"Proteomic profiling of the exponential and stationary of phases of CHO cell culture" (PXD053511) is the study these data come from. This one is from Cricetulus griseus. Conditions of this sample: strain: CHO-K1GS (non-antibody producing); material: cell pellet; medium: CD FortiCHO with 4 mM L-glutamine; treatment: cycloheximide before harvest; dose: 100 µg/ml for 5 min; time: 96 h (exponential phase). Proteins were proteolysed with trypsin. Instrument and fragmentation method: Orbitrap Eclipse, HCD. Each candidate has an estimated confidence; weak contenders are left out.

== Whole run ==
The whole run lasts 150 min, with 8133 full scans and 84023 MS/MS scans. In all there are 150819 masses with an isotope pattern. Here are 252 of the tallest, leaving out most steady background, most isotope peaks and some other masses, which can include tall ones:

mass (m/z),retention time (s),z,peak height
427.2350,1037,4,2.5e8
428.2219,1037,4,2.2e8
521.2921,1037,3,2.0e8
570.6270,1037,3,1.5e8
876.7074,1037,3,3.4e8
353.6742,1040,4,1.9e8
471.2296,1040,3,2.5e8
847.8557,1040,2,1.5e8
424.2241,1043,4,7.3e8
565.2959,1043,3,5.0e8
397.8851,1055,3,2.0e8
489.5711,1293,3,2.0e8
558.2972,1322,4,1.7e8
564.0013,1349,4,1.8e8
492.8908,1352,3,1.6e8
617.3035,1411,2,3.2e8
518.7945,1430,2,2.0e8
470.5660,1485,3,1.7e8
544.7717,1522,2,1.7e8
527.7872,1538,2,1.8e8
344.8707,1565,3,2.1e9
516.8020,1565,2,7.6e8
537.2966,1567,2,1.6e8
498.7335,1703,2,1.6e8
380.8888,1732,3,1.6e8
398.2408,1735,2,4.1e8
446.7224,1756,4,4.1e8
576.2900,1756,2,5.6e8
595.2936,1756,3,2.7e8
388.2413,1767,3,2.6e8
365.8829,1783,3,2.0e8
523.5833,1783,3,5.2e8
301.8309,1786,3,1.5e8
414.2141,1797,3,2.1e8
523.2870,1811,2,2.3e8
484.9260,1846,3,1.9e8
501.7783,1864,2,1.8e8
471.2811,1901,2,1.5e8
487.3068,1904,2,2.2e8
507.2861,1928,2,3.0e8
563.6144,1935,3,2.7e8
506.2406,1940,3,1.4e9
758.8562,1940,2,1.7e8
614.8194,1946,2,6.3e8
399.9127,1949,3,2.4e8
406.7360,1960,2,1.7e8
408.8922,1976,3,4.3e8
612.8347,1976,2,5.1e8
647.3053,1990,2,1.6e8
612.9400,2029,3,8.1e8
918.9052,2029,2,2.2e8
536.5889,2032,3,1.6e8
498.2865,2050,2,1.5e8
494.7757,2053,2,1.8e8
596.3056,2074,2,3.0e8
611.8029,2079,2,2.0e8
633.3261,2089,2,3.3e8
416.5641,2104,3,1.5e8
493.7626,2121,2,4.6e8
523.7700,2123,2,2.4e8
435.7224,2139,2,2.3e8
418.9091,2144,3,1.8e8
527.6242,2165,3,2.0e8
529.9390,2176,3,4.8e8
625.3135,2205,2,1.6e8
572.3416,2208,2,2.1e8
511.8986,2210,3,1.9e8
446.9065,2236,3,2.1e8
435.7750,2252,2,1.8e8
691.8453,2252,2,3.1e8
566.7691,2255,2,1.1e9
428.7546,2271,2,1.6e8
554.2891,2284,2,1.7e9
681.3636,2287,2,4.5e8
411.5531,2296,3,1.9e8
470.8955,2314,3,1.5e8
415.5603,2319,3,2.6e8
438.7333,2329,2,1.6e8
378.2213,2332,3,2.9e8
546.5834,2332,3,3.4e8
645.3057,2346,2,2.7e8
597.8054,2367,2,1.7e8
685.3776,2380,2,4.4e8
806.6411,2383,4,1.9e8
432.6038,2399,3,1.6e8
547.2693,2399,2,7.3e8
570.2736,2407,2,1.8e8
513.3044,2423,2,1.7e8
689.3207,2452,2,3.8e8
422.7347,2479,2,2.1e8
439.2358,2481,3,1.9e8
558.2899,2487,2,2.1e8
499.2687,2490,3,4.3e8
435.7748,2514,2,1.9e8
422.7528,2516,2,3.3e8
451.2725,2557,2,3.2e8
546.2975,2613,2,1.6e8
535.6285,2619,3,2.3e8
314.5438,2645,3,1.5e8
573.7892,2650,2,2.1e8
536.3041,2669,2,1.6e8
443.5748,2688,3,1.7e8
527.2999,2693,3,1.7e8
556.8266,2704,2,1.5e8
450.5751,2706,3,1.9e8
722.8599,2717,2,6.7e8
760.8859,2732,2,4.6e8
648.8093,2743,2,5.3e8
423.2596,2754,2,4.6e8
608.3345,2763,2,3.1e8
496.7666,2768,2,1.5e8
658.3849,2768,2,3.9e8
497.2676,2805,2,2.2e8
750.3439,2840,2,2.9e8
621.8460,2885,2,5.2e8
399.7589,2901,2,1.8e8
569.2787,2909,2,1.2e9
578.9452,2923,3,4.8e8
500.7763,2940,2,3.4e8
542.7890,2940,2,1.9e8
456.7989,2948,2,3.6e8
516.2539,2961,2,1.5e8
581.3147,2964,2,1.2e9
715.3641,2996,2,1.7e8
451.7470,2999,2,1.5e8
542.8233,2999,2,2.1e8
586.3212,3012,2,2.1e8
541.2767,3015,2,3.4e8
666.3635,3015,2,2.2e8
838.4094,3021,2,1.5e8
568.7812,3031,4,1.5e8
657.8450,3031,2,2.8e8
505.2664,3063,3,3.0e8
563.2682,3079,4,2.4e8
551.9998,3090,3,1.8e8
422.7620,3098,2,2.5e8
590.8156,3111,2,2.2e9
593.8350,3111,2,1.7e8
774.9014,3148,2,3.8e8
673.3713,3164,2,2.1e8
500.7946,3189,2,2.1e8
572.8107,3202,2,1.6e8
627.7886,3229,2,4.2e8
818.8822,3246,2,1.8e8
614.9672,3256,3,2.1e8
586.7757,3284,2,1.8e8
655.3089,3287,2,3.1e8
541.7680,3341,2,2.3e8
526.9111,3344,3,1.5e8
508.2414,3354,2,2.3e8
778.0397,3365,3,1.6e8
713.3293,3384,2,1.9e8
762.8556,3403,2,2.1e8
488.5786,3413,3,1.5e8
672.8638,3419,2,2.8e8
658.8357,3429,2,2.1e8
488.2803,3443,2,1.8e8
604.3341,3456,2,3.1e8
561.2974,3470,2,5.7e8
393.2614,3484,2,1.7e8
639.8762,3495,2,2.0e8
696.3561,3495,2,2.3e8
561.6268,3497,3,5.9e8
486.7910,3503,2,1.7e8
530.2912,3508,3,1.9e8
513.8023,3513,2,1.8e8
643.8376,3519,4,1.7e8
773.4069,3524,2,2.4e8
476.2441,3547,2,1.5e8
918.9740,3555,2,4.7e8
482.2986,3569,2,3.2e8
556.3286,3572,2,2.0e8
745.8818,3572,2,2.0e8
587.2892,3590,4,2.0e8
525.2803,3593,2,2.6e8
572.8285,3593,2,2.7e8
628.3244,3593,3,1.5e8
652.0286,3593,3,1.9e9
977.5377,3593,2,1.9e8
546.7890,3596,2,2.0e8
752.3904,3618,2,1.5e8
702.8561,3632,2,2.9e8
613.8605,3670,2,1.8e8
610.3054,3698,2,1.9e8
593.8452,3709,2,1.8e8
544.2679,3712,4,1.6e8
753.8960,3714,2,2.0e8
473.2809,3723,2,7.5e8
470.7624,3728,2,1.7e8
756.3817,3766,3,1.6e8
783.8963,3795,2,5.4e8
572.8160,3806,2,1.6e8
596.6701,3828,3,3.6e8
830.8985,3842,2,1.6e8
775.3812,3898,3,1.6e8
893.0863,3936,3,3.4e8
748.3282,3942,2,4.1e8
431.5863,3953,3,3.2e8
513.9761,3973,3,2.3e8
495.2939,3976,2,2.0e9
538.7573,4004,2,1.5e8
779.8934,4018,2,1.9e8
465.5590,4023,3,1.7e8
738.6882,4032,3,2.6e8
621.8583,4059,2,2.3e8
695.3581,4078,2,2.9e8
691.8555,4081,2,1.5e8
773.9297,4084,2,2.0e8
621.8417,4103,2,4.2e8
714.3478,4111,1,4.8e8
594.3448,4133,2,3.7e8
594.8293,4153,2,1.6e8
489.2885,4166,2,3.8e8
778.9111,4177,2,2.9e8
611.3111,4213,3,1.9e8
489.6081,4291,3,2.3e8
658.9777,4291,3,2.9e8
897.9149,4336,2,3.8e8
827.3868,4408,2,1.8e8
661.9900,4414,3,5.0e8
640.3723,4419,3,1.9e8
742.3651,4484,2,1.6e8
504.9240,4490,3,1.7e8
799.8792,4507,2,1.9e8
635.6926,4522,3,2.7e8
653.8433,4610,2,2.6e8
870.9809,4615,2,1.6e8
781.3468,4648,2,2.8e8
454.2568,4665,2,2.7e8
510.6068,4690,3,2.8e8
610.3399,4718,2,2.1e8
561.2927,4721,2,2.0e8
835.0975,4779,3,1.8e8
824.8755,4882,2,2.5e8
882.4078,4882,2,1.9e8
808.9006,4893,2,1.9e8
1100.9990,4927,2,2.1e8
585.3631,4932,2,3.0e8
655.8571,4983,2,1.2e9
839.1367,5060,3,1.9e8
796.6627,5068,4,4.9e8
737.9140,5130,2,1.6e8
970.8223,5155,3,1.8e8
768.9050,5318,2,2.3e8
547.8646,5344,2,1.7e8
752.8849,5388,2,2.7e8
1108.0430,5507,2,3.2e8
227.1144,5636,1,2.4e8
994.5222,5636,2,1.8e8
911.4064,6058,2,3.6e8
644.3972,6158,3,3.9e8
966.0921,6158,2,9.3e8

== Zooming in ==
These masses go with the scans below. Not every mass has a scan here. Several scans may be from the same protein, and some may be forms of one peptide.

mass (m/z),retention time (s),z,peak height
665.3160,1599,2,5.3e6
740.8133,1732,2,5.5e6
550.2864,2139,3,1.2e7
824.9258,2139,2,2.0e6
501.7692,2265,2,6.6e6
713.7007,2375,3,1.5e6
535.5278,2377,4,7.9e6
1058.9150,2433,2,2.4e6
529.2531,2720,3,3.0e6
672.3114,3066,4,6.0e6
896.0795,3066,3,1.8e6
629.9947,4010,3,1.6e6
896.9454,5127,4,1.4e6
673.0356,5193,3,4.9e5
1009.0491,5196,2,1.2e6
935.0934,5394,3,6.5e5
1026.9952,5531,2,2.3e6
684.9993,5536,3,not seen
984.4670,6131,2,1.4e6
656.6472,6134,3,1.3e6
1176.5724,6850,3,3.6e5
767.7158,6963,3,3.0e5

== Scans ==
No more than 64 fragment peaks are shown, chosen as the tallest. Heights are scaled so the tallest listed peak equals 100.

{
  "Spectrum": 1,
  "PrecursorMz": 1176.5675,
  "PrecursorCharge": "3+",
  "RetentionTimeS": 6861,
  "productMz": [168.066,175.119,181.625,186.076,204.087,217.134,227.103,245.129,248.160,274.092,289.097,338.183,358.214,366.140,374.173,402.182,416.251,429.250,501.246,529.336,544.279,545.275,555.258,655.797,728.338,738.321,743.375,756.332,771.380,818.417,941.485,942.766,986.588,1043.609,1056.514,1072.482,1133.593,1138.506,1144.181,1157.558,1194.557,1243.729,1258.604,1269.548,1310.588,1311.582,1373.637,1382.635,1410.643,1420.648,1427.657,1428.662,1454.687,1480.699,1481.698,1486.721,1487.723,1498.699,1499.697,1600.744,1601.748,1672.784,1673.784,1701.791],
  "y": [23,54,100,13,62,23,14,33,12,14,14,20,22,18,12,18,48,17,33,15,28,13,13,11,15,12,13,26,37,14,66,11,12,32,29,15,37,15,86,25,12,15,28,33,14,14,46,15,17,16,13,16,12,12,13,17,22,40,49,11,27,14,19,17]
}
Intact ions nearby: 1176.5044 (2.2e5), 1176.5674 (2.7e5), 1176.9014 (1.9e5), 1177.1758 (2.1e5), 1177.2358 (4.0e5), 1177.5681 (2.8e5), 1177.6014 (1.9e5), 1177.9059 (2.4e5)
Top hit: ESHPGTFPPSFGSVAPFLADLDTTDGLGNVYYR, 90%
Protein: Nidogen-1 (LOC100766031, A0A8C2LYQ4)
Peaks accounted for:
y1	175.12
y2	338.18
y3	501.25
y6	771.38
y8	941.49
y9	1056.51
y10	1157.56
y11	1258.60
y12	1373.64
y13	1486.72
y14	1601.75
y15	1672.78
b7	756.33
b14	1427.66
b15	1498.70
b7-H2O	738.32
b13-H2O	1310.59
b13-H2O^2	655.80
b15-H2O	1480.70
a7	728.34
internal PFL	358.21
internal APFL	429.25
internal PFLAD	544.28
b13-H2O isotope	1311.58
b14 isotope	1428.66
b15-H2O isotope	1481.70
y13 isotope	1487.72
b15 isotope	1499.70
y15 isotope	1673.78

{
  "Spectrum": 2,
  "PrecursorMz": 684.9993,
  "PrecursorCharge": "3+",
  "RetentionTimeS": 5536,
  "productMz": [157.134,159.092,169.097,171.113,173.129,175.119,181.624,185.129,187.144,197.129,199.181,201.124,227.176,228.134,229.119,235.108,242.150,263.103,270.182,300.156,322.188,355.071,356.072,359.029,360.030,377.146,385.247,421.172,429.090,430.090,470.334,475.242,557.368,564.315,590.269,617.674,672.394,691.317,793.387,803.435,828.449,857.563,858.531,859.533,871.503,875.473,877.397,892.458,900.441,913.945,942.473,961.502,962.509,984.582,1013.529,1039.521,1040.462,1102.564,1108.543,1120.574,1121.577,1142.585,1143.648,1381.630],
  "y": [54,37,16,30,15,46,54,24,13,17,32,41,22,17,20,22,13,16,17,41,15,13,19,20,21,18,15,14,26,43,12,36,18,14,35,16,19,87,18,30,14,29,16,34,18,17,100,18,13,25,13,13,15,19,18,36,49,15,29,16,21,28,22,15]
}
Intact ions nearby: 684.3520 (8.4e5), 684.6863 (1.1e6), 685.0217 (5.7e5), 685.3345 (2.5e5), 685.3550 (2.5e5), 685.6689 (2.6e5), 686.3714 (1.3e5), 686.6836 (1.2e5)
Top hit: GIVTDSVGGNLYWTDWNR, 99%
Protein: Nidogen-1 (LOC100766031, A0A8C2LYQ4)
Peaks accounted for:
y1	175.12
y3	475.24
y4	590.27
y5	691.32
y6	877.40
y7	1040.46
y11	1381.63
b2	171.11
b3	270.18
b10	900.44
b11	1013.53
imm. W	159.09
Probably mixed in: AIDIYEQVGTSAMDSPLLK, charge 3, m/z 684.35; its peaks: b2 185.13, b3 300.16, y4 470.33, y5 557.37, y6 672.39, y7 803.44, y9 961.50

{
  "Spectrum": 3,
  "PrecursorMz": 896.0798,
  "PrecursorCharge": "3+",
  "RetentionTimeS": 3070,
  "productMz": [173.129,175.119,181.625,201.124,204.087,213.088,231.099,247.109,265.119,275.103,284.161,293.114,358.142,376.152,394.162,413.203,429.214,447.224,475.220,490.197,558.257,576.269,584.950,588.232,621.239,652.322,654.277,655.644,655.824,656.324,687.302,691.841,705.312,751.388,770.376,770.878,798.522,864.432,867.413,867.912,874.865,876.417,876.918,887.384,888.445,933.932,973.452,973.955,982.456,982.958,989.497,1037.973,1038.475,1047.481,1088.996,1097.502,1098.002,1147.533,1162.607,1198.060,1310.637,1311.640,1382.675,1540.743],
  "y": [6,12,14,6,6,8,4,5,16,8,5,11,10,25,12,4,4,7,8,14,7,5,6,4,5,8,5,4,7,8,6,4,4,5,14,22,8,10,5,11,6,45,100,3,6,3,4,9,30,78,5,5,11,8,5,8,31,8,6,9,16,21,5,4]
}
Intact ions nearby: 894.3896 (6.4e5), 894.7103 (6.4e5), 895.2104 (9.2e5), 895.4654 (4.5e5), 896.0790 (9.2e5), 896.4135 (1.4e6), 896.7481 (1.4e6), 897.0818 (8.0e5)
Top hit: EYTVTEPDPDGTAPSHTHVYQWR, 99%
Protein: Nidogen-1 (LOC100766031, A0A8C2LYQ4)
Peaks accounted for:
y1	175.12
y4	652.32
y5	751.39
y6	888.45
y7	989.50
y10	1310.64
y10^2	655.82
y13^2	770.38
y15^2	876.42
y16^2	933.93
y17^2	982.46
y19^2	1097.50
b2	293.11
b3	394.16
y15-H2O^2	867.41
y15-NH3^2	867.91
y17-H2O^2	973.45
y18-H2O^2	1037.97
y18-NH3^2	1038.48
y19-NH3^2	1089.00
b2-H2O	275.10
b3-H2O	376.15
b4-H2O	475.22
b5-H2O	576.27
b6-H2O	705.31
a2	265.12
y10^2 isotope	656.32
y13^2 isotope	770.88
y17-H2O^2 isotope	973.96
y10 isotope	1311.64

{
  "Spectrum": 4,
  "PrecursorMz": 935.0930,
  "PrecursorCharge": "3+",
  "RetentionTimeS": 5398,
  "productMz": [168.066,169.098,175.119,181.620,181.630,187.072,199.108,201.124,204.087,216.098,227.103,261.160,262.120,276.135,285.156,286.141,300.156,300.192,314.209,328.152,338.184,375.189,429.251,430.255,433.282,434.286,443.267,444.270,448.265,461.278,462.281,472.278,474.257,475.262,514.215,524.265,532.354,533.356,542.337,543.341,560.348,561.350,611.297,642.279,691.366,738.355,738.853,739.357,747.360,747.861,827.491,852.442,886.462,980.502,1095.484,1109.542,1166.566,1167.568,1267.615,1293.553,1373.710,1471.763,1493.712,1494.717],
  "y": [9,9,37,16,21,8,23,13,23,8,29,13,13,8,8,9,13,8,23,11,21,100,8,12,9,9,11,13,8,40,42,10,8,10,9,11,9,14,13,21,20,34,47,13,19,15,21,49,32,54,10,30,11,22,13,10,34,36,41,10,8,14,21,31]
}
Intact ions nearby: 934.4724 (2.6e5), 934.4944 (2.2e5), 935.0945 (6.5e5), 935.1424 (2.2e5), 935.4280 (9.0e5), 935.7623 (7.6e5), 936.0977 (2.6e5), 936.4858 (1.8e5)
Top hit: GAFNFDQDTVTNPETGEQIQSWYR, 99%
Protein: Dipeptidyl peptidase 3 (H671_3g10129, A0A061IAX6)
Peaks accounted for:
y1	175.12
y2	338.18
y3	524.27
y4	611.30
y5	739.36
y6	852.44
y7	980.50
y8	1109.54
y9	1166.57
y10	1267.62
y12	1493.71
y12^2	747.36
b3	276.14
b10	1095.48
y12-H2O^2	738.36
y12-NH3^2	738.85
b12-NH3	1293.55
internal PET	328.15
internal PETGE	514.22
internal PETGEQ	642.28
y12^2 isotope	747.86
y9 isotope	1167.57
y12 isotope	1494.72

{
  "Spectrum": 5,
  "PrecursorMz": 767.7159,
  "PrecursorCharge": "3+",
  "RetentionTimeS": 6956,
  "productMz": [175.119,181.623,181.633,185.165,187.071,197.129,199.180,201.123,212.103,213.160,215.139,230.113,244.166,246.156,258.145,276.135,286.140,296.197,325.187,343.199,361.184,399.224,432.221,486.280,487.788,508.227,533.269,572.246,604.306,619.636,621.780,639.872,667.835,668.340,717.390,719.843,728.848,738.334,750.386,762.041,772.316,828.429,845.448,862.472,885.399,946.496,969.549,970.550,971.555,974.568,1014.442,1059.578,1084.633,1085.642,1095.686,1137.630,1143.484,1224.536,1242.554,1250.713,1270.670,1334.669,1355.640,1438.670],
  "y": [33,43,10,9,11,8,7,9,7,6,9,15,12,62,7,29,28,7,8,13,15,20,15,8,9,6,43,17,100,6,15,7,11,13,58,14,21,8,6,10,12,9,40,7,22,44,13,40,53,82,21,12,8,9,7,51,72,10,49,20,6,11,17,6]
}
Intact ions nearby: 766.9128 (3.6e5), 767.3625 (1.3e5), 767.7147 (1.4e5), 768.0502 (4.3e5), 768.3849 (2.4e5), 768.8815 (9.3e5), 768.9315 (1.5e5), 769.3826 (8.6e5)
Top hit: FPEDGPELEEVLTQLATADAR, 98%
Protein: Dipeptidyl peptidase 3 (H671_3g10129, A0A061IAX6)
Peaks accounted for:
y1	175.12
y2	246.16
y3	361.18
y4	432.22
y5	533.27
y6	604.31
y7	717.39
y8	845.45
y9	946.50
y10	1059.58
b7	772.32
b8	885.40
b9	1014.44
b10	1143.48
b11	1242.55
b12	1355.64
y8-NH3	828.43
y12-NH3	1270.67
b11-H2O	1224.54
b13-H2O	1438.67
p-NH3^3	762.04
internal VL-CO	185.17
internal AD	187.07
internal LT-H2O	197.13
internal TQ-H2O	212.10
internal VL	213.16
internal LT	215.14
internal TQ	230.11
internal LTQ-H2O	325.19
internal LTQ	343.20

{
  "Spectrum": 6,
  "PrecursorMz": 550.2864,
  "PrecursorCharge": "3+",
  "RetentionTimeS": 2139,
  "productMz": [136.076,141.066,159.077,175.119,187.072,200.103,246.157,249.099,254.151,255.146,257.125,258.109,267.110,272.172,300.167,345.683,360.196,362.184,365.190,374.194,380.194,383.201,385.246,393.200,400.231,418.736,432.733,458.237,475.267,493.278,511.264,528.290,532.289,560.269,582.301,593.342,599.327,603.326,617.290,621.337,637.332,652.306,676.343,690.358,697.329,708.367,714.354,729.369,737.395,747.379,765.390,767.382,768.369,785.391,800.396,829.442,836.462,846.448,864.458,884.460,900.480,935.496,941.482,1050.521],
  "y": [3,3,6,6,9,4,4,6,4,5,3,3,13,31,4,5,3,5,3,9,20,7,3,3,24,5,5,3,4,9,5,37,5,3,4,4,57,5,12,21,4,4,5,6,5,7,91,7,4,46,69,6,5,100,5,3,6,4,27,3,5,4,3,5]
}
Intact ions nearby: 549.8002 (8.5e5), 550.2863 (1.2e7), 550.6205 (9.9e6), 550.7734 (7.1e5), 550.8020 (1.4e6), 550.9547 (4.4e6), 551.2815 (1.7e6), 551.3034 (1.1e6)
Top hit: EHILGASGVADAQQPR, 99%
Protein: Nidogen-1 (LOC100766031, A0A8C2LYQ4)
Peaks accounted for:
y1	175.12
y2	272.17
y3	400.23
y4	528.29
y5	599.33
y5^2	300.17
y6	714.35
y7	785.39
y7^2	393.20
y8	884.46
y9	941.48
b2	267.11
b3	380.19
b4	493.28
b6	621.34
b7	708.37
b8	765.39
b8^2	383.20
b9	864.46
b9^2	432.73
b10	935.50
b11	1050.52
y2-NH3	255.15
y4-NH3	511.26
y5-NH3	582.30
y6-NH3	697.33
y7-H2O	767.38
y7-NH3	768.37
b2-H2O	249.10
b3-H2O	362.18
b4-H2O	475.27
b5-H2O	532.29
b6-H2O	603.33
b7-H2O	690.36
b7-H2O^2	345.68
b8-H2O	747.38
b8-H2O^2	374.19
b9-H2O	846.45
a6	593.34
a8	737.40
a9	836.46
internal AS-H2O	141.07
internal AS	159.08
internal AD	187.07
internal AQ	200.10
internal QQ	257.13
internal ADA	258.11

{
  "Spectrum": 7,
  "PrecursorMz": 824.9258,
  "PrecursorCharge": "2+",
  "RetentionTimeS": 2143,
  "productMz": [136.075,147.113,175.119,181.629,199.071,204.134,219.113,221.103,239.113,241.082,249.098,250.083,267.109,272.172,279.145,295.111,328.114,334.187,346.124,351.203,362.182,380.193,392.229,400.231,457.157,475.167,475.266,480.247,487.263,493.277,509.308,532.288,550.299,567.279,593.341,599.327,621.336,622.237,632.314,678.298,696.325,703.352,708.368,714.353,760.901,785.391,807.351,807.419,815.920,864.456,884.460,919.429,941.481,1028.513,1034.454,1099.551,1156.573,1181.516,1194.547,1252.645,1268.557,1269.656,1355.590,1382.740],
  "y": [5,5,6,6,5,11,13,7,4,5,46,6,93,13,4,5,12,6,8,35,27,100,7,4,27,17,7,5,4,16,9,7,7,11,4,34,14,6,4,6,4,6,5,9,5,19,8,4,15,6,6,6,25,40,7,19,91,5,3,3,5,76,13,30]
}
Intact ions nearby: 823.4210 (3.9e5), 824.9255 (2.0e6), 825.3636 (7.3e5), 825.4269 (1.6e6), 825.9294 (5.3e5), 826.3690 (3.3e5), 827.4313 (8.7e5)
The same neutral mass as scan 6, at another charge and at about the same time. The peaks in common include that scan's y1, y2, y3, y5, y6, y7, y8 and y9.
Top hit: EHILGASGVADAQQPR, 99%
Protein: Nidogen-1 (LOC100766031, A0A8C2LYQ4)
Peaks accounted for:
y1	175.12
y2	272.17
y3	400.23
y5	599.33
y6	714.35
y7	785.39
y8	884.46
y9	941.48
y10	1028.51
y11	1099.55
y12	1156.57
y13	1269.66
y14	1382.74
b2	267.11
b3	380.19
b4	493.28
b5	550.30
b6	621.34
b7	708.37
b9	864.46
b2-H2O	249.10
b3-H2O	362.18
b4-H2O	475.27
b5-H2O	532.29
a2	239.11
a6	593.34
p-H2O^2	815.92

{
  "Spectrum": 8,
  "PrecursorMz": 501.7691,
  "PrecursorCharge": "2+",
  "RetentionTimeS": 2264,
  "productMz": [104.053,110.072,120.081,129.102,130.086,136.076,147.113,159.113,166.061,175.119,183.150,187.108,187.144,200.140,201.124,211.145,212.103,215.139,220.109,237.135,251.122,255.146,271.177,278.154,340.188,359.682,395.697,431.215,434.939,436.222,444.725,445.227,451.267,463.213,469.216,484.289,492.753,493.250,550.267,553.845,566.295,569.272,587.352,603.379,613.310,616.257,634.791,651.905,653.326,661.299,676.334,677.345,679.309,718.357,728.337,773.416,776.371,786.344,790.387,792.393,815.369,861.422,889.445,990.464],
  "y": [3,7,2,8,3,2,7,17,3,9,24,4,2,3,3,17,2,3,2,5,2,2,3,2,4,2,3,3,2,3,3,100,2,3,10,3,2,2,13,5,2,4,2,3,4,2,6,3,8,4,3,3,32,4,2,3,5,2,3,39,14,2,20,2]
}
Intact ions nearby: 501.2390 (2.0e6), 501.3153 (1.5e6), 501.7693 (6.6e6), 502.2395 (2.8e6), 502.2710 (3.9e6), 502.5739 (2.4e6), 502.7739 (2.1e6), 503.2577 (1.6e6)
Top hit: LPLEGNTMK, 99%
Protein: Nidogen-1 (LOC100766031, A0A8C2LYQ4)
Peaks accounted for:
y1	147.11
y2	278.15
y5	550.27
y6	679.31
y7	792.39
y8	889.45
y8^2	445.23
b2	211.15
y1-H2O	129.10
y1-NH3	130.09
y6-H2O	661.30
y8-H2O^2	436.22
a2	183.15
internal PLE	340.19
imm. M	104.05

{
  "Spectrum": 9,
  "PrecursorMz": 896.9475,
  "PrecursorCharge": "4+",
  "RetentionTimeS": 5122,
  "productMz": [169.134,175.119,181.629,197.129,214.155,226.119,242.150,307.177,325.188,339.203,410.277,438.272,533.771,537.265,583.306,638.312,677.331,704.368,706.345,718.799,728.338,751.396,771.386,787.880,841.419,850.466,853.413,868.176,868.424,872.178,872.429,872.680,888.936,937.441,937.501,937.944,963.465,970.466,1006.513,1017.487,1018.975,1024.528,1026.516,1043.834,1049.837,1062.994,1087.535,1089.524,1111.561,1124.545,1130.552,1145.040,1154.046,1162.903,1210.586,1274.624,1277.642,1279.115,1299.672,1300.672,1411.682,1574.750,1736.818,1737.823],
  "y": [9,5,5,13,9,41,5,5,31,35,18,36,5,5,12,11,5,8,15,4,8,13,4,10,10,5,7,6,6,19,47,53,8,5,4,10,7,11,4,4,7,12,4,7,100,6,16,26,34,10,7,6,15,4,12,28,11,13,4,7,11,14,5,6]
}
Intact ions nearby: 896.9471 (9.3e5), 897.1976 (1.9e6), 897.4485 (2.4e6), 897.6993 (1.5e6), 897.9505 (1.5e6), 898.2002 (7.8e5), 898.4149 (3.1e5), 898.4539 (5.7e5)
Top hit: VPQIPYGSSVHIEPYTELYHYSSSVITSSSTR, 99%
Protein: Nidogen-1 (LOC100766031, A0A8C2LYQ4)
Peaks accounted for:
y1	175.12
y5	537.27
y6	638.31
y7	751.40
y8	850.47
y9	937.50
y10	1024.53
y11	1111.56
y12	1274.62
y13	1411.68
y13^2	706.35
y14	1574.75
y14^2	787.88
y19^2	1089.52
y20^2	1154.05
y21^2	1210.59
y22^2	1279.12
y27^3	1017.49
y28^3	1049.84
y31^4	872.18
b2	197.13
b3	325.19
b4	438.27
b11^2	583.31
b13^2	704.37
y10-H2O	1006.51
y20-H2O^2	1145.04
b3-H2O	307.18
a2	169.13
a4	410.28
internal QI-CO	214.16
internal PQ	226.12
internal QI	242.15
internal PQI	339.20
y31^4 isotope	872.43
y31^4 2nd isotope	872.68

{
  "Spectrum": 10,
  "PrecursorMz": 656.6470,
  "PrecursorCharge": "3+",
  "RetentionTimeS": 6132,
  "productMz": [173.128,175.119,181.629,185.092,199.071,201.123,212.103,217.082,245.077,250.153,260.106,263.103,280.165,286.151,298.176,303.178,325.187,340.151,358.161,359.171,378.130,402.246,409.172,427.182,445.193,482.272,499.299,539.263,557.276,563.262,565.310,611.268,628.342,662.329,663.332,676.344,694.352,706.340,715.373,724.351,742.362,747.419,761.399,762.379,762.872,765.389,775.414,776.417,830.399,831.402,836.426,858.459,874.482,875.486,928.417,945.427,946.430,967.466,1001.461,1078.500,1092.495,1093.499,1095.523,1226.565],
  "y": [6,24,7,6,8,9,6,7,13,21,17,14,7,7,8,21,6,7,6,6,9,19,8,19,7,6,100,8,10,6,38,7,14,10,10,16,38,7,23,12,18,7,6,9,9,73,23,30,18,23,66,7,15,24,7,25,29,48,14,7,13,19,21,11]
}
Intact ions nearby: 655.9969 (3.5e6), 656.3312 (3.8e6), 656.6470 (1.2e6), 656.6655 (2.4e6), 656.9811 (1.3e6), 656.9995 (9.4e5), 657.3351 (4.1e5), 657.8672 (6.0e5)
Top hit: EDLSPSIMQMAAEYVQR, 99%
Protein: Nidogen-1 (LOC100766031, A0A8C2LYQ4)
Peaks accounted for:
y1	175.12
y2	303.18
y3	402.25
y4	565.31
y5	694.35
y6	765.39
y7	836.43
y8	967.47
y9	1095.52
y10	1226.57
b2	245.08
b3	358.16
b4	445.19
b7	742.36
b9	1001.46
y2-NH3	286.15
y5-H2O	676.34
y9-NH3	1078.50
y9-H2O^2	539.26
b3-H2O	340.15
b4-H2O	427.18
b6-H2O	611.27
b7-H2O	724.35
a2	217.08
internal LS-CO	173.13
internal SP	185.09
internal LS	201.12
internal MQ	260.11
internal LSP-H2O	280.17
internal LSP	298.18
internal PSIMQ	557.28

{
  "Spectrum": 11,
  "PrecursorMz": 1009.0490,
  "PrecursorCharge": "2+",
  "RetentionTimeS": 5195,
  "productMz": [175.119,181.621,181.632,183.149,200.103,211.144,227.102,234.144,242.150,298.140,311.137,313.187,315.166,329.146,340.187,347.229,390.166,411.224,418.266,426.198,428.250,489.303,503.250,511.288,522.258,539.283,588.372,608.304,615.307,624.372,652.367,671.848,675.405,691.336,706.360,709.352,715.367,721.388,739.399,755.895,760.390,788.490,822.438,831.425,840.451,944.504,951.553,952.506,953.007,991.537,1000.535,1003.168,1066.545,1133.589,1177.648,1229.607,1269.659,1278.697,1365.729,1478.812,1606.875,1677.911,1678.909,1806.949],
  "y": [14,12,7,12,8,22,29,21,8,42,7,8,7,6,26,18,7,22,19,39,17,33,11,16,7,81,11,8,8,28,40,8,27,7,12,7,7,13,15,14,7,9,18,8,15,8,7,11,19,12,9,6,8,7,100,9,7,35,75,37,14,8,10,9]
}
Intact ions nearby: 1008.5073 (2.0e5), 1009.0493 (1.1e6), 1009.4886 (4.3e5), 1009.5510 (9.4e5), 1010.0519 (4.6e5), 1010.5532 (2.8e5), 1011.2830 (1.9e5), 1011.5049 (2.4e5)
Top hit: LPEAQLSTPEYISVAALSK, 99%
Protein: Solute carrier family 25 member 32 (SLC25A32, Q6IZB5)
Peaks accounted for:
y2	234.14
y3	347.23
y4	418.27
y5	489.30
y6	588.37
y7	675.41
y8	788.49
y9	951.55
y11	1177.65
y12	1278.70
y13	1365.73
y14	1478.81
y15	1606.88
y16	1677.91
y17	1806.95
y18^2	952.51
b2	211.14
b3	340.19
b4	411.22
b5	539.28
b6	652.37
b7	739.40
b8	840.45
b10	1066.55
b11	1229.61
b5-NH3	522.26
b7-H2O	721.39
b8-H2O	822.44
a2	183.15
a5	511.29
a6	624.37
p-NH3^2	1000.54
internal AQ	200.10
internal PE	227.10
internal QL	242.15
internal PEA	298.14
internal EAQ-H2O	311.14
internal AQL	313.19
internal EAQ	329.15
internal PEY	390.17
internal PEAQ	426.20
internal PEYI	503.25
y18^2 isotope	953.01
y16 isotope	1678.91

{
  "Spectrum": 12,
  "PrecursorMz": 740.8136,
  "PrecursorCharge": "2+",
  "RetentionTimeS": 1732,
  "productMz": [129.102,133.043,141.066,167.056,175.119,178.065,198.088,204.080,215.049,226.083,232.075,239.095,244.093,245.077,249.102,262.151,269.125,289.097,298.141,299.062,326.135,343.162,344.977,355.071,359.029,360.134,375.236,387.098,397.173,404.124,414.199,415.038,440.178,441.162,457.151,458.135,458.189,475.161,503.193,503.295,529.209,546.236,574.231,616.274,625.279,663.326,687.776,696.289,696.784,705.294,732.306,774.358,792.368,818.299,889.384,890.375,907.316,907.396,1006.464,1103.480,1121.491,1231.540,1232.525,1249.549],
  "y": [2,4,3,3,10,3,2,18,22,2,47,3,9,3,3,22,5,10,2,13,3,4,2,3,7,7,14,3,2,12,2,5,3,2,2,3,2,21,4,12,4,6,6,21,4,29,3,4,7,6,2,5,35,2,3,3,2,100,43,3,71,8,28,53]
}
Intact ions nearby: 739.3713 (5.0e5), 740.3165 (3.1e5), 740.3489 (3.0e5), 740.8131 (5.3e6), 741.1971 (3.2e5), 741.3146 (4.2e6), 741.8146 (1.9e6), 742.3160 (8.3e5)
Top hit: AC(+57.02)QDVDEC(+57.02)QLSR, 99%
Protein: Nidogen-1 (LOC100766031, A0A8C2LYQ4)
Peaks accounted for:
y1	175.12
y2	262.15
y3	375.24
y4	503.30
y5	663.33
y6	792.37
y7	907.40
y8	1006.46
y9	1121.49
y10	1249.55
y10^2	625.28
y11^2	705.29
b2	232.08
b3	360.13
b4	475.16
b5	574.23
b7	818.30
y6-H2O	774.36
y7-H2O	889.38
y7-NH3	890.38
y9-H2O	1103.48
y10-H2O	1231.54
y10-NH3	1232.53
y10-H2O^2	616.27
y11-H2O^2	696.29
y11-NH3^2	696.78
b4-H2O	457.15
b4-NH3	458.14
a2	204.08
a5	546.24
p-NH3^2	732.31
internal QD	244.09
internal DE	245.08
internal C(+57.02)Q	289.10
internal QDV	343.16
internal C(+57.02)QD	404.12
internal QDVD	458.19
internal C(+57.02)QDV	503.19
imm. C(cam)	133.04

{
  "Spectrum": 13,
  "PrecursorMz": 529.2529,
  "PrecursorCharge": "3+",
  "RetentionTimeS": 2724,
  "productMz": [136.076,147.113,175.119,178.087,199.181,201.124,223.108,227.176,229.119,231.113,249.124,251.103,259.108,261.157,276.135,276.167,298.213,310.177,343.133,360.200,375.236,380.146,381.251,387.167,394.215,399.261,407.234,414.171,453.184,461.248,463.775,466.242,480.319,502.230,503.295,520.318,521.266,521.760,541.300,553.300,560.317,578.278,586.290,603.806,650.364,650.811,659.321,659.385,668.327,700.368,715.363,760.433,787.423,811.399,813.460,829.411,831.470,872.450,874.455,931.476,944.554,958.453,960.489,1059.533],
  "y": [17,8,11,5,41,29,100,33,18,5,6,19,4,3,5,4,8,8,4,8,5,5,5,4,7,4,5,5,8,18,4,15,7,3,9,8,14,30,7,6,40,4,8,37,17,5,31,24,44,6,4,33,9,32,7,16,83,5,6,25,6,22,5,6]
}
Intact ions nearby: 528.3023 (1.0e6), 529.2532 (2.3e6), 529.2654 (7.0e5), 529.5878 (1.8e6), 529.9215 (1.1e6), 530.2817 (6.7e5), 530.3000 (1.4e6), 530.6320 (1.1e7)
Top hit: SYEFQGSHFQVTR, 99%
Protein: Dipeptidyl peptidase 3 (H671_3g10129, A0A061IAX6)
Peaks accounted for:
y1	175.12
y2	276.17
y3	375.24
y4	503.30
y5	650.36
y6	787.42
y6^2	394.22
y7	874.46
y8	931.48
y8^2	466.24
y9	1059.53
y10^2	603.81
y11^2	668.33
b2	251.10
b3	380.15
y9-H2O^2	521.27
y9-NH3^2	521.76
y11-H2O^2	659.32
a2	223.11
internal VT	201.12
internal FQ	276.14
imm. Y	136.08
Probably mixed in: LLATVVTGQR, charge 2, m/z 529.32; its peaks: b2 227.18, b3 298.21, y3 360.20, b4 399.26, y4 461.25, y5 560.32, y6 659.39, y7 760.43, y8 831.47, y9 944.55

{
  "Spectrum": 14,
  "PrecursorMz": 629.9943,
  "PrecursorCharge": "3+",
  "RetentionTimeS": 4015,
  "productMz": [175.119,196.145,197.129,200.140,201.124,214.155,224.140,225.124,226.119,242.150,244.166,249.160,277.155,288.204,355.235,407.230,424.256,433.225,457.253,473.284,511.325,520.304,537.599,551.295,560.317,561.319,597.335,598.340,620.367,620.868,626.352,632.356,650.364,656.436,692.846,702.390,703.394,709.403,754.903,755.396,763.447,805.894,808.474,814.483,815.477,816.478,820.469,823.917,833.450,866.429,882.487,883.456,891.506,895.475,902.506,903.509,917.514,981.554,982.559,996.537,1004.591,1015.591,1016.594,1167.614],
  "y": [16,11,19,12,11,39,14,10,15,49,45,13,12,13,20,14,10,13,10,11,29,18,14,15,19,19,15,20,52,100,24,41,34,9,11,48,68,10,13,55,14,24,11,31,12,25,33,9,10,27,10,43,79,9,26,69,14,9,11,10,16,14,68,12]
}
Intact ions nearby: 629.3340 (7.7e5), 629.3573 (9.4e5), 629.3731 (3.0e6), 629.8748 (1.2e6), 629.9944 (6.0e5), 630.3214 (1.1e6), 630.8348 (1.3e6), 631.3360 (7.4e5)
Top hit: LQDQHVSYGGVMDVIVK, 60%
Protein: Solute carrier family 25 member 32 (SLC25A32, Q6IZB5), if the peptide is right
Peaks accounted for:
y9	917.51
y11	1167.61
y15^2	823.92
b2	242.15
b2-H2O	224.14
b2-NH3	225.12
a2	214.16
Probably mixed in: AATHGLVLGALQEDGPLPK, charge 3, m/z 629.68; its peaks: y2 244.17, y5 511.33, b6 551.30, y6 626.35, b7 650.36, y7 755.40, b8 763.45, b9 820.47, y8 883.46, b10 891.51, y9 996.54, b11 1004.59

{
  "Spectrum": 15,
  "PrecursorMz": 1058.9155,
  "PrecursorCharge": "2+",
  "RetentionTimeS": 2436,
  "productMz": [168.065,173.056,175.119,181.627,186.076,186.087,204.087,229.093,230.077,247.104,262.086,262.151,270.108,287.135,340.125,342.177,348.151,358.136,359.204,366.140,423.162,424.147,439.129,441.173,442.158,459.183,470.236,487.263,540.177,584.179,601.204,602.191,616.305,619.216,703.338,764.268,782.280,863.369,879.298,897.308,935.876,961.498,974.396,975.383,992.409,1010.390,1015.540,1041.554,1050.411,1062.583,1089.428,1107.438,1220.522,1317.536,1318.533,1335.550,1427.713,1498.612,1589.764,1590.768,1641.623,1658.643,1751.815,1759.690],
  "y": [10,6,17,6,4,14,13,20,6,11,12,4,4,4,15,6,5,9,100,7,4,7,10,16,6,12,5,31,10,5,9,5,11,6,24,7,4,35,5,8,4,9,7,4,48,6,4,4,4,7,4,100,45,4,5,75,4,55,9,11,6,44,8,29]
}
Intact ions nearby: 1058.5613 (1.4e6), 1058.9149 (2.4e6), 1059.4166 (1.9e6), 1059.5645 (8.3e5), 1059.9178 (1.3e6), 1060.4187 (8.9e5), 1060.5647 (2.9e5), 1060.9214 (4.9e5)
Top hit: GDGQTC(+57.02)YDIDEC(+57.02)SEQPSR, 99%
Protein: Nidogen-1 (LOC100766031, A0A8C2LYQ4)
Peaks accounted for:
y1	175.12
y2	262.15
y3	359.20
y4	487.26
y5	616.31
y6	703.34
y7	863.37
y8	992.41
y9	1107.44
y10	1220.52
y11	1335.55
y12	1498.61
y13	1658.64
y14	1759.69
b2	173.06
b3	230.08
b4	358.14
b5	459.18
b6	619.22
b7	782.28
b8	897.31
b9	1010.39
y3-NH3	342.18
y4-NH3	470.24
y8-H2O	974.40
y8-NH3	975.38
y9-H2O	1089.43
y11-H2O	1317.54
y11-NH3	1318.53
y13-NH3	1641.62
b4-H2O	340.13
b5-H2O	441.17
b5-NH3	442.16
b6-H2O	601.20
b6-NH3	602.19
b7-H2O	764.27
b8-H2O	879.30
internal GQ	186.09
internal TC(+57.02)	262.09
internal GQT	287.14
internal C(+57.02)YD	439.13
internal TC(+57.02)YD	540.18

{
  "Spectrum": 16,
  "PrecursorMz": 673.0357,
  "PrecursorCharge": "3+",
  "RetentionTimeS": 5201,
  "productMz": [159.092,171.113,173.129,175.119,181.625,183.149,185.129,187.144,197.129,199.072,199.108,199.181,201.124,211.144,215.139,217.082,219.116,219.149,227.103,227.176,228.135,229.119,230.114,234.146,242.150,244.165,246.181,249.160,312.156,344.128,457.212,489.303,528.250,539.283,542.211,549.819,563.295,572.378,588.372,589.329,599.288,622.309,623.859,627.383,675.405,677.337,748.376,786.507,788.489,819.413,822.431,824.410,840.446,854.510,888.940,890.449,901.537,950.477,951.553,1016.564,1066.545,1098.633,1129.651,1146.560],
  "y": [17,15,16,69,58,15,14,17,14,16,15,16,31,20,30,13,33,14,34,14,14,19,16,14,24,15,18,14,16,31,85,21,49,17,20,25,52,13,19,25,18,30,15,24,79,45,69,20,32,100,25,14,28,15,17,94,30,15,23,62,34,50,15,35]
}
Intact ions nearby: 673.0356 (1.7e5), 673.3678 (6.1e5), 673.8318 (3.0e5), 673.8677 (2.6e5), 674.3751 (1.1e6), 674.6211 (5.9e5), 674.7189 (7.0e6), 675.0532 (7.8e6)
The same neutral mass as scan 11, in a different charge state and at about the same time. Recurring here: that scan's b8, b10, y2, y5, y6, y7, y8 and y9.
Top hit: LPEAQLSTPEYISVAALSK, 99%
Protein: Solute carrier family 25 member 32 (SLC25A32, Q6IZB5)
Peaks accounted for:
y2	234.15
y5	489.30
y6	588.37
y7	675.41
y8	788.49
y9	951.55
y11^2	589.33
b2	211.14
b5	539.28
b8	840.45
b10	1066.55
y4-NH3^2	201.12
b8-H2O	822.43
a2	183.15
internal VAA	242.15
Probably mixed in: ESLDDLTNLVVK, charge 2, m/z 673.37; its peaks: b2 217.08, y2 246.18, y5 572.38, y7 786.51, y8 901.54, y9 1016.56, y10 1129.65

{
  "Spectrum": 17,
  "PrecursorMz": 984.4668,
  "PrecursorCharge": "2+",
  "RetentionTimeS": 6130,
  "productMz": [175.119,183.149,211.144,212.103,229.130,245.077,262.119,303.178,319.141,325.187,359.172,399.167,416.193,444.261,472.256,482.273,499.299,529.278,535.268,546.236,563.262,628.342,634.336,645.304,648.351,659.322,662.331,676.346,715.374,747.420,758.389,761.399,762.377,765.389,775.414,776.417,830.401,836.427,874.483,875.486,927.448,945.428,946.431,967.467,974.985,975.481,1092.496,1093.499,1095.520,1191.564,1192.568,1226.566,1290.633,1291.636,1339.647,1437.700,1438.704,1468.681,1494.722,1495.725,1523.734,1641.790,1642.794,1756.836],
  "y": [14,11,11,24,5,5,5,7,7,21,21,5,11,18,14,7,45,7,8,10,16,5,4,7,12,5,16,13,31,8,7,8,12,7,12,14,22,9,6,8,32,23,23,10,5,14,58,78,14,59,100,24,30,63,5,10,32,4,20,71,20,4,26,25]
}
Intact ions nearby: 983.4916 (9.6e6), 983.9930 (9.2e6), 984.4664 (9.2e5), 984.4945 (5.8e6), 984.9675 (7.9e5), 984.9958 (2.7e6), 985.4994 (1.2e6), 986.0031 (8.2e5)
Same neutral mass as scan 10, at another charge and at about the same time. Shared peaks include that scan's b2, y1, y2, y6, y7, y8, y9 and y10.
Top hit: EDLSPSIMQMAAEYVQR, 90%
Protein: Nidogen-1 (LOC100766031, A0A8C2LYQ4)
Peaks accounted for:
y1	175.12
y2	303.18
y6	765.39
y7	836.43
y8	967.47
y9	1095.52
y10	1226.57
y11	1339.65
y13	1523.73
y13^2	762.38
b2	245.08
y5-H2O	676.35

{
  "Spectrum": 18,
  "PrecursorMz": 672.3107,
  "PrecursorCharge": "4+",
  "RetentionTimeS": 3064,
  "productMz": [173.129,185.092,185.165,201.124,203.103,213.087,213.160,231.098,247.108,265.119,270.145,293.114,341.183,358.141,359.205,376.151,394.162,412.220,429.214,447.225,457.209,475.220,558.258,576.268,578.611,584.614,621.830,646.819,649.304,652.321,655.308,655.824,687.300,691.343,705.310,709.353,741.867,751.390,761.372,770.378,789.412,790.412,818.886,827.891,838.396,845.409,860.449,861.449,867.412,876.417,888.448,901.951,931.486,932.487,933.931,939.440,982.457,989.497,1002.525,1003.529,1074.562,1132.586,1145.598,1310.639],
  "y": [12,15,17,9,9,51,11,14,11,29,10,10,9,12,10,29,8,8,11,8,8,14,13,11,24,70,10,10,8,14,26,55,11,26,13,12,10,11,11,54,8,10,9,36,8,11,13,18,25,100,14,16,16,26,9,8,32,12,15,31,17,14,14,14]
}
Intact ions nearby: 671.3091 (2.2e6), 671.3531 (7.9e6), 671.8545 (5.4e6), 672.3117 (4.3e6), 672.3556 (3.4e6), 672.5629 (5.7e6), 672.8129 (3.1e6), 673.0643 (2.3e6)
Same neutral mass as scan 3, in a different charge state and at about the same time. The peaks in common include that scan's y6, y7, y10, y10^2, y13^2, y15^2, y16^2 and y17^2.
Top hit: EYTVTEPDPDGTAPSHTHVYQWR, 99%
Protein: Nidogen-1 (LOC100766031, A0A8C2LYQ4)
Peaks accounted for:
y4	652.32
y5	751.39
y6	888.45
y7	989.50
y10	1310.64
y10^2	655.82
y11^2	691.34
y12^2	741.87
y13^2	770.38
y14^2	827.89
y15^2	876.42
y15^3	584.61
y16^2	933.93
y17^2	982.46
y17^3	655.31
b2	293.11
b3	394.16
y10-H2O^2	646.82
y13-H2O^2	761.37
y14-H2O^2	818.89
y15-H2O^2	867.41
b3-H2O	376.15
b4-H2O	475.22
b5-H2O	576.27
b6-H2O	705.31
a2	265.12
internal TV-CO	173.13
internal PS	185.09
internal TV	201.12
internal TE-CO	203.10
internal PD	213.09
internal TE	231.10
internal TAP	270.15

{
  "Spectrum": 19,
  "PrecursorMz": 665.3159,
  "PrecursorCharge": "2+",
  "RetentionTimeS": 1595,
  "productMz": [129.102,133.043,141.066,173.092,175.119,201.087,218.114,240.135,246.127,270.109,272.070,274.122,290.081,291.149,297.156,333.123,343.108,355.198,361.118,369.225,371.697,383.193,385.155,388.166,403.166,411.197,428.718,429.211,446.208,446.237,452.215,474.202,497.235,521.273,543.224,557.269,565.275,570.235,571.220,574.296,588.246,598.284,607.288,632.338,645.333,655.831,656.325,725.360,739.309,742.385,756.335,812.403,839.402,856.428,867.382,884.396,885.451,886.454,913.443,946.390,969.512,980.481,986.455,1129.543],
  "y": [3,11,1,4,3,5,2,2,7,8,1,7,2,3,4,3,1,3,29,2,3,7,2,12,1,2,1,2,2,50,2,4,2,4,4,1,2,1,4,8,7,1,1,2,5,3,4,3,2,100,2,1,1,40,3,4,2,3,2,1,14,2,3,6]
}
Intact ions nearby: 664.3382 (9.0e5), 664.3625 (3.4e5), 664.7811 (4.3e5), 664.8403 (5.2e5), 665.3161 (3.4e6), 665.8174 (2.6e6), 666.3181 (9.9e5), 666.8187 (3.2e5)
Top hit: AEC(+57.02)LNPAQPSSR, 99%
Protein: Nidogen-1 (LOC100766031, A0A8C2LYQ4)
Peaks accounted for:
y1	175.12
y4	446.24
y5	574.30
y6	645.33
y7	742.39
y7^2	371.70
y8	856.43
y8^2	428.72
y9	969.51
y10	1129.54
y10^2	565.28
b2	201.09
b3	361.12
b4	474.20
b5	588.25
b7	756.34
b8	884.40
y4-NH3	429.21
y5-NH3	557.27
y7-NH3	725.36
y8-NH3	839.40
b3-H2O	343.11
b5-H2O	570.24
b5-NH3	571.22
b7-NH3	739.31
a2	173.09
a3	333.12
a4	446.21
internal C(+57.02)L-CO	246.13
internal EC(+57.02)-H2O	272.07
internal C(+57.02)L	274.12
internal EC(+57.02)	290.08
internal PAQ	297.16
internal EC(+57.02)L-H2O	385.16
internal C(+57.02)LN	388.17
internal EC(+57.02)L	403.17
internal NPAQ	411.20
imm. C(cam)	133.04

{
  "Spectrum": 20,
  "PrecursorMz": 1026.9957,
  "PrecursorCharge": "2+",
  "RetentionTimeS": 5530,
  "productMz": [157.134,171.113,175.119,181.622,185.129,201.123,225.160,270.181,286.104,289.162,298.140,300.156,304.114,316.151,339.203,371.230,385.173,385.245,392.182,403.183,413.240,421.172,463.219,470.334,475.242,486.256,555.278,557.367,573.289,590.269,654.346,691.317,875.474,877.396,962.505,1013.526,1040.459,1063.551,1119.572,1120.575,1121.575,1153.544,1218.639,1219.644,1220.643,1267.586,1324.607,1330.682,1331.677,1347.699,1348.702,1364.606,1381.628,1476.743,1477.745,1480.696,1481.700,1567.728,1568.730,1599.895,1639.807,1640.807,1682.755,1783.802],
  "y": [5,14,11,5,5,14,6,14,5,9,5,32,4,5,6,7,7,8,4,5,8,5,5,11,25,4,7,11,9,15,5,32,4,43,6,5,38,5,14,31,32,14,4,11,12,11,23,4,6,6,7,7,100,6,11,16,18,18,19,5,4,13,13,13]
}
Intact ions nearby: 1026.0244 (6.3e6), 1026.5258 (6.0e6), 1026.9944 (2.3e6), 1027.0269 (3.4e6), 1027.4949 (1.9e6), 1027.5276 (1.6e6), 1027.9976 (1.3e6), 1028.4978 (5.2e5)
The same neutral mass as scan 2, in a different charge state and at about the same time. Recurring here: that scan's b11, y1, y3, y4, y5, y6, y7 and y11.
Top hit: GIVTDSVGGNLYWTDWNR, 99%
Protein: Nidogen-1 (LOC100766031, A0A8C2LYQ4)
Peaks accounted for:
y1	175.12
y2	289.16
y3	475.24
y4	590.27
y5	691.32
y6	877.40
y7	1040.46
y8	1153.54
y9	1267.59
y10	1324.61
y11	1381.63
y12	1480.70
y13	1567.73
y14	1682.76
y15	1783.80
b2	171.11
b3	270.18
b4	371.23
b5	486.26
b6	573.29
b11	1013.53
y11-NH3	1364.61
b6-H2O	555.28
b7-H2O	654.35
internal VT	201.12
internal TDS-H2O	286.10
internal VTD-H2O	298.14
internal TDS	304.11
internal VTD	316.15
internal VTDS	403.18
y12 isotope	1481.70
y13 isotope	1568.73
Probably mixed in: AIDIYEQVGTSAMDSPLLK, charge 2, m/z 1026.02; its peaks: b2 185.13, b3 300.16, b4 413.24, y4 470.33, y5 557.37, y11 1119.57, y12 1218.64

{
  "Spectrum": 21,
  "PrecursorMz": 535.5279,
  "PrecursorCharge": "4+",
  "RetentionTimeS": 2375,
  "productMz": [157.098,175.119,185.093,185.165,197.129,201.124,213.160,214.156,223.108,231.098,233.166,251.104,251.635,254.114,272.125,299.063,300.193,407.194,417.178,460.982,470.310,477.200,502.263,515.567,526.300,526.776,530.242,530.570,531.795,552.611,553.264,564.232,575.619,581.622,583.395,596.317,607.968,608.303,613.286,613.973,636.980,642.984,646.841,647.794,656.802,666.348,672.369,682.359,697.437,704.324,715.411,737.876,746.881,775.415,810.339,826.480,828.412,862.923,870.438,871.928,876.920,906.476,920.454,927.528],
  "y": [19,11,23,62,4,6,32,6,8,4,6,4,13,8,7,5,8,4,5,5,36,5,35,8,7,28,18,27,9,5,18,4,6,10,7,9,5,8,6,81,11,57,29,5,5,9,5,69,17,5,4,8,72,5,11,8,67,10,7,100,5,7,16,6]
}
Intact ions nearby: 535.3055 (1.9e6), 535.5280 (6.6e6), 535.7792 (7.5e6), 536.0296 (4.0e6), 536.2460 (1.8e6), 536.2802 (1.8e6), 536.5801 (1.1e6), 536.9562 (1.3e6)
Top hit: VLSPSYEATERPHGIPTER, 99%
Protein: Nidogen-1 (LOC100766031, A0A8C2LYQ4)
Peaks accounted for:
y1	175.12
y4	502.26
y4^2	251.64
y6	672.37
y8	906.48
y9^2	531.80
y10^2	596.32
y11^2	646.84
y12^2	682.36
y13^2	746.88
y14^2	828.41
y14^3	552.61
y15^2	871.93
y15^3	581.62
y16^2	920.45
y16^3	613.97
y17^3	642.98
b2	213.16
b3	300.19
y13-H2O^2	737.88
y15-H2O^2	862.92
b11-H2O^2	608.30
a2	185.17
internal SP-CO	157.10
internal SP	185.09
internal LS	201.12
internal SY-CO	223.11
internal TE	231.10
internal SY	251.10
internal SPS-H2O	254.11
internal SPS	272.13
internal PSYE	477.20
Probably mixed in: AATENIPVVR, charge 2, m/z 535.31; its peaks: y4 470.31, y5 583.40, y6 697.44, y7 826.48, y8 927.53

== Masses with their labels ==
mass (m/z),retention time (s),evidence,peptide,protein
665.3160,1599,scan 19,AEC(+57.02)LNPAQPSSR,Nidogen-1 (A0A8C2LYQ4)
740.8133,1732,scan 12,AC(+57.02)QDVDEC(+57.02)QLSR,Nidogen-1 (A0A8C2LYQ4)
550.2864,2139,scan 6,EHILGASGVADAQQPR,Nidogen-1 (A0A8C2LYQ4)
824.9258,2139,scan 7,EHILGASGVADAQQPR,Nidogen-1 (A0A8C2LYQ4)
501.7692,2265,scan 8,LPLEGNTMK,Nidogen-1 (A0A8C2LYQ4)
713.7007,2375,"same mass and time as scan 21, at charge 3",VLSPSYEATERPHGIPTER,Nidogen-1 (A0A8C2LYQ4)
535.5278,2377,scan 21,VLSPSYEATERPHGIPTER,Nidogen-1 (A0A8C2LYQ4)
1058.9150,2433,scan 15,GDGQTC(+57.02)YDIDEC(+57.02)SEQPSR,Nidogen-1 (A0A8C2LYQ4)
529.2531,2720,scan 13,SYEFQGSHFQVTR,Dipeptidyl peptidase 3 (A0A061IAX6)
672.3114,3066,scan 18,EYTVTEPDPDGTAPSHTHVYQWR,Nidogen-1 (A0A8C2LYQ4)
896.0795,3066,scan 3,EYTVTEPDPDGTAPSHTHVYQWR,Nidogen-1 (A0A8C2LYQ4)
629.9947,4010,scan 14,LQDQHVSYGGVMDVIVK (uncertain),"SLC25A32, if the peptide is right"
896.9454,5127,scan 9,VPQIPYGSSVHIEPYTELYHYSSSVITSSSTR,Nidogen-1 (A0A8C2LYQ4)
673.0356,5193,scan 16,LPEAQLSTPEYISVAALSK,SLC25A32
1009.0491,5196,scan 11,LPEAQLSTPEYISVAALSK,SLC25A32
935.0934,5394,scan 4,GAFNFDQDTVTNPETGEQIQSWYR,Dipeptidyl peptidase 3 (A0A061IAX6)
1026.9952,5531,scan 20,GIVTDSVGGNLYWTDWNR,Nidogen-1 (A0A8C2LYQ4)
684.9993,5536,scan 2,GIVTDSVGGNLYWTDWNR,Nidogen-1 (A0A8C2LYQ4)
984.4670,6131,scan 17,EDLSPSIMQMAAEYVQR,Nidogen-1 (A0A8C2LYQ4)
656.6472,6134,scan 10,EDLSPSIMQMAAEYVQR,Nidogen-1 (A0A8C2LYQ4)
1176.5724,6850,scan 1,ESHPGTFPPSFGSVAPFLADLDTTDGLGNVYYR,Nidogen-1 (A0A8C2LYQ4)
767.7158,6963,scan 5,FPEDGPELEEVLTQLATADAR,Dipeptidyl peptidase 3 (A0A061IAX6)

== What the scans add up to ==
- Scans 1, 2, 3, 6, 7, 8, 9, 10, 12, 15, 17, 18, 19, 20 and 21: 11 peptides of Nidogen-1 (LOC100766031, A0A8C2LYQ4). These scans cover residues 91-140, 330-348, 555-609, 702-719, 798-809, 853-868, 956-964, 1067-1084 and 1132-1143 of its 1246 residues.
- Scans 4, 5 and 13: 3 peptides of Dipeptidyl peptidase 3 (H671_3g10129, A0A061IAX6). These scans cover residues 261-273, 492-515 and 729-749 of its 763 residues.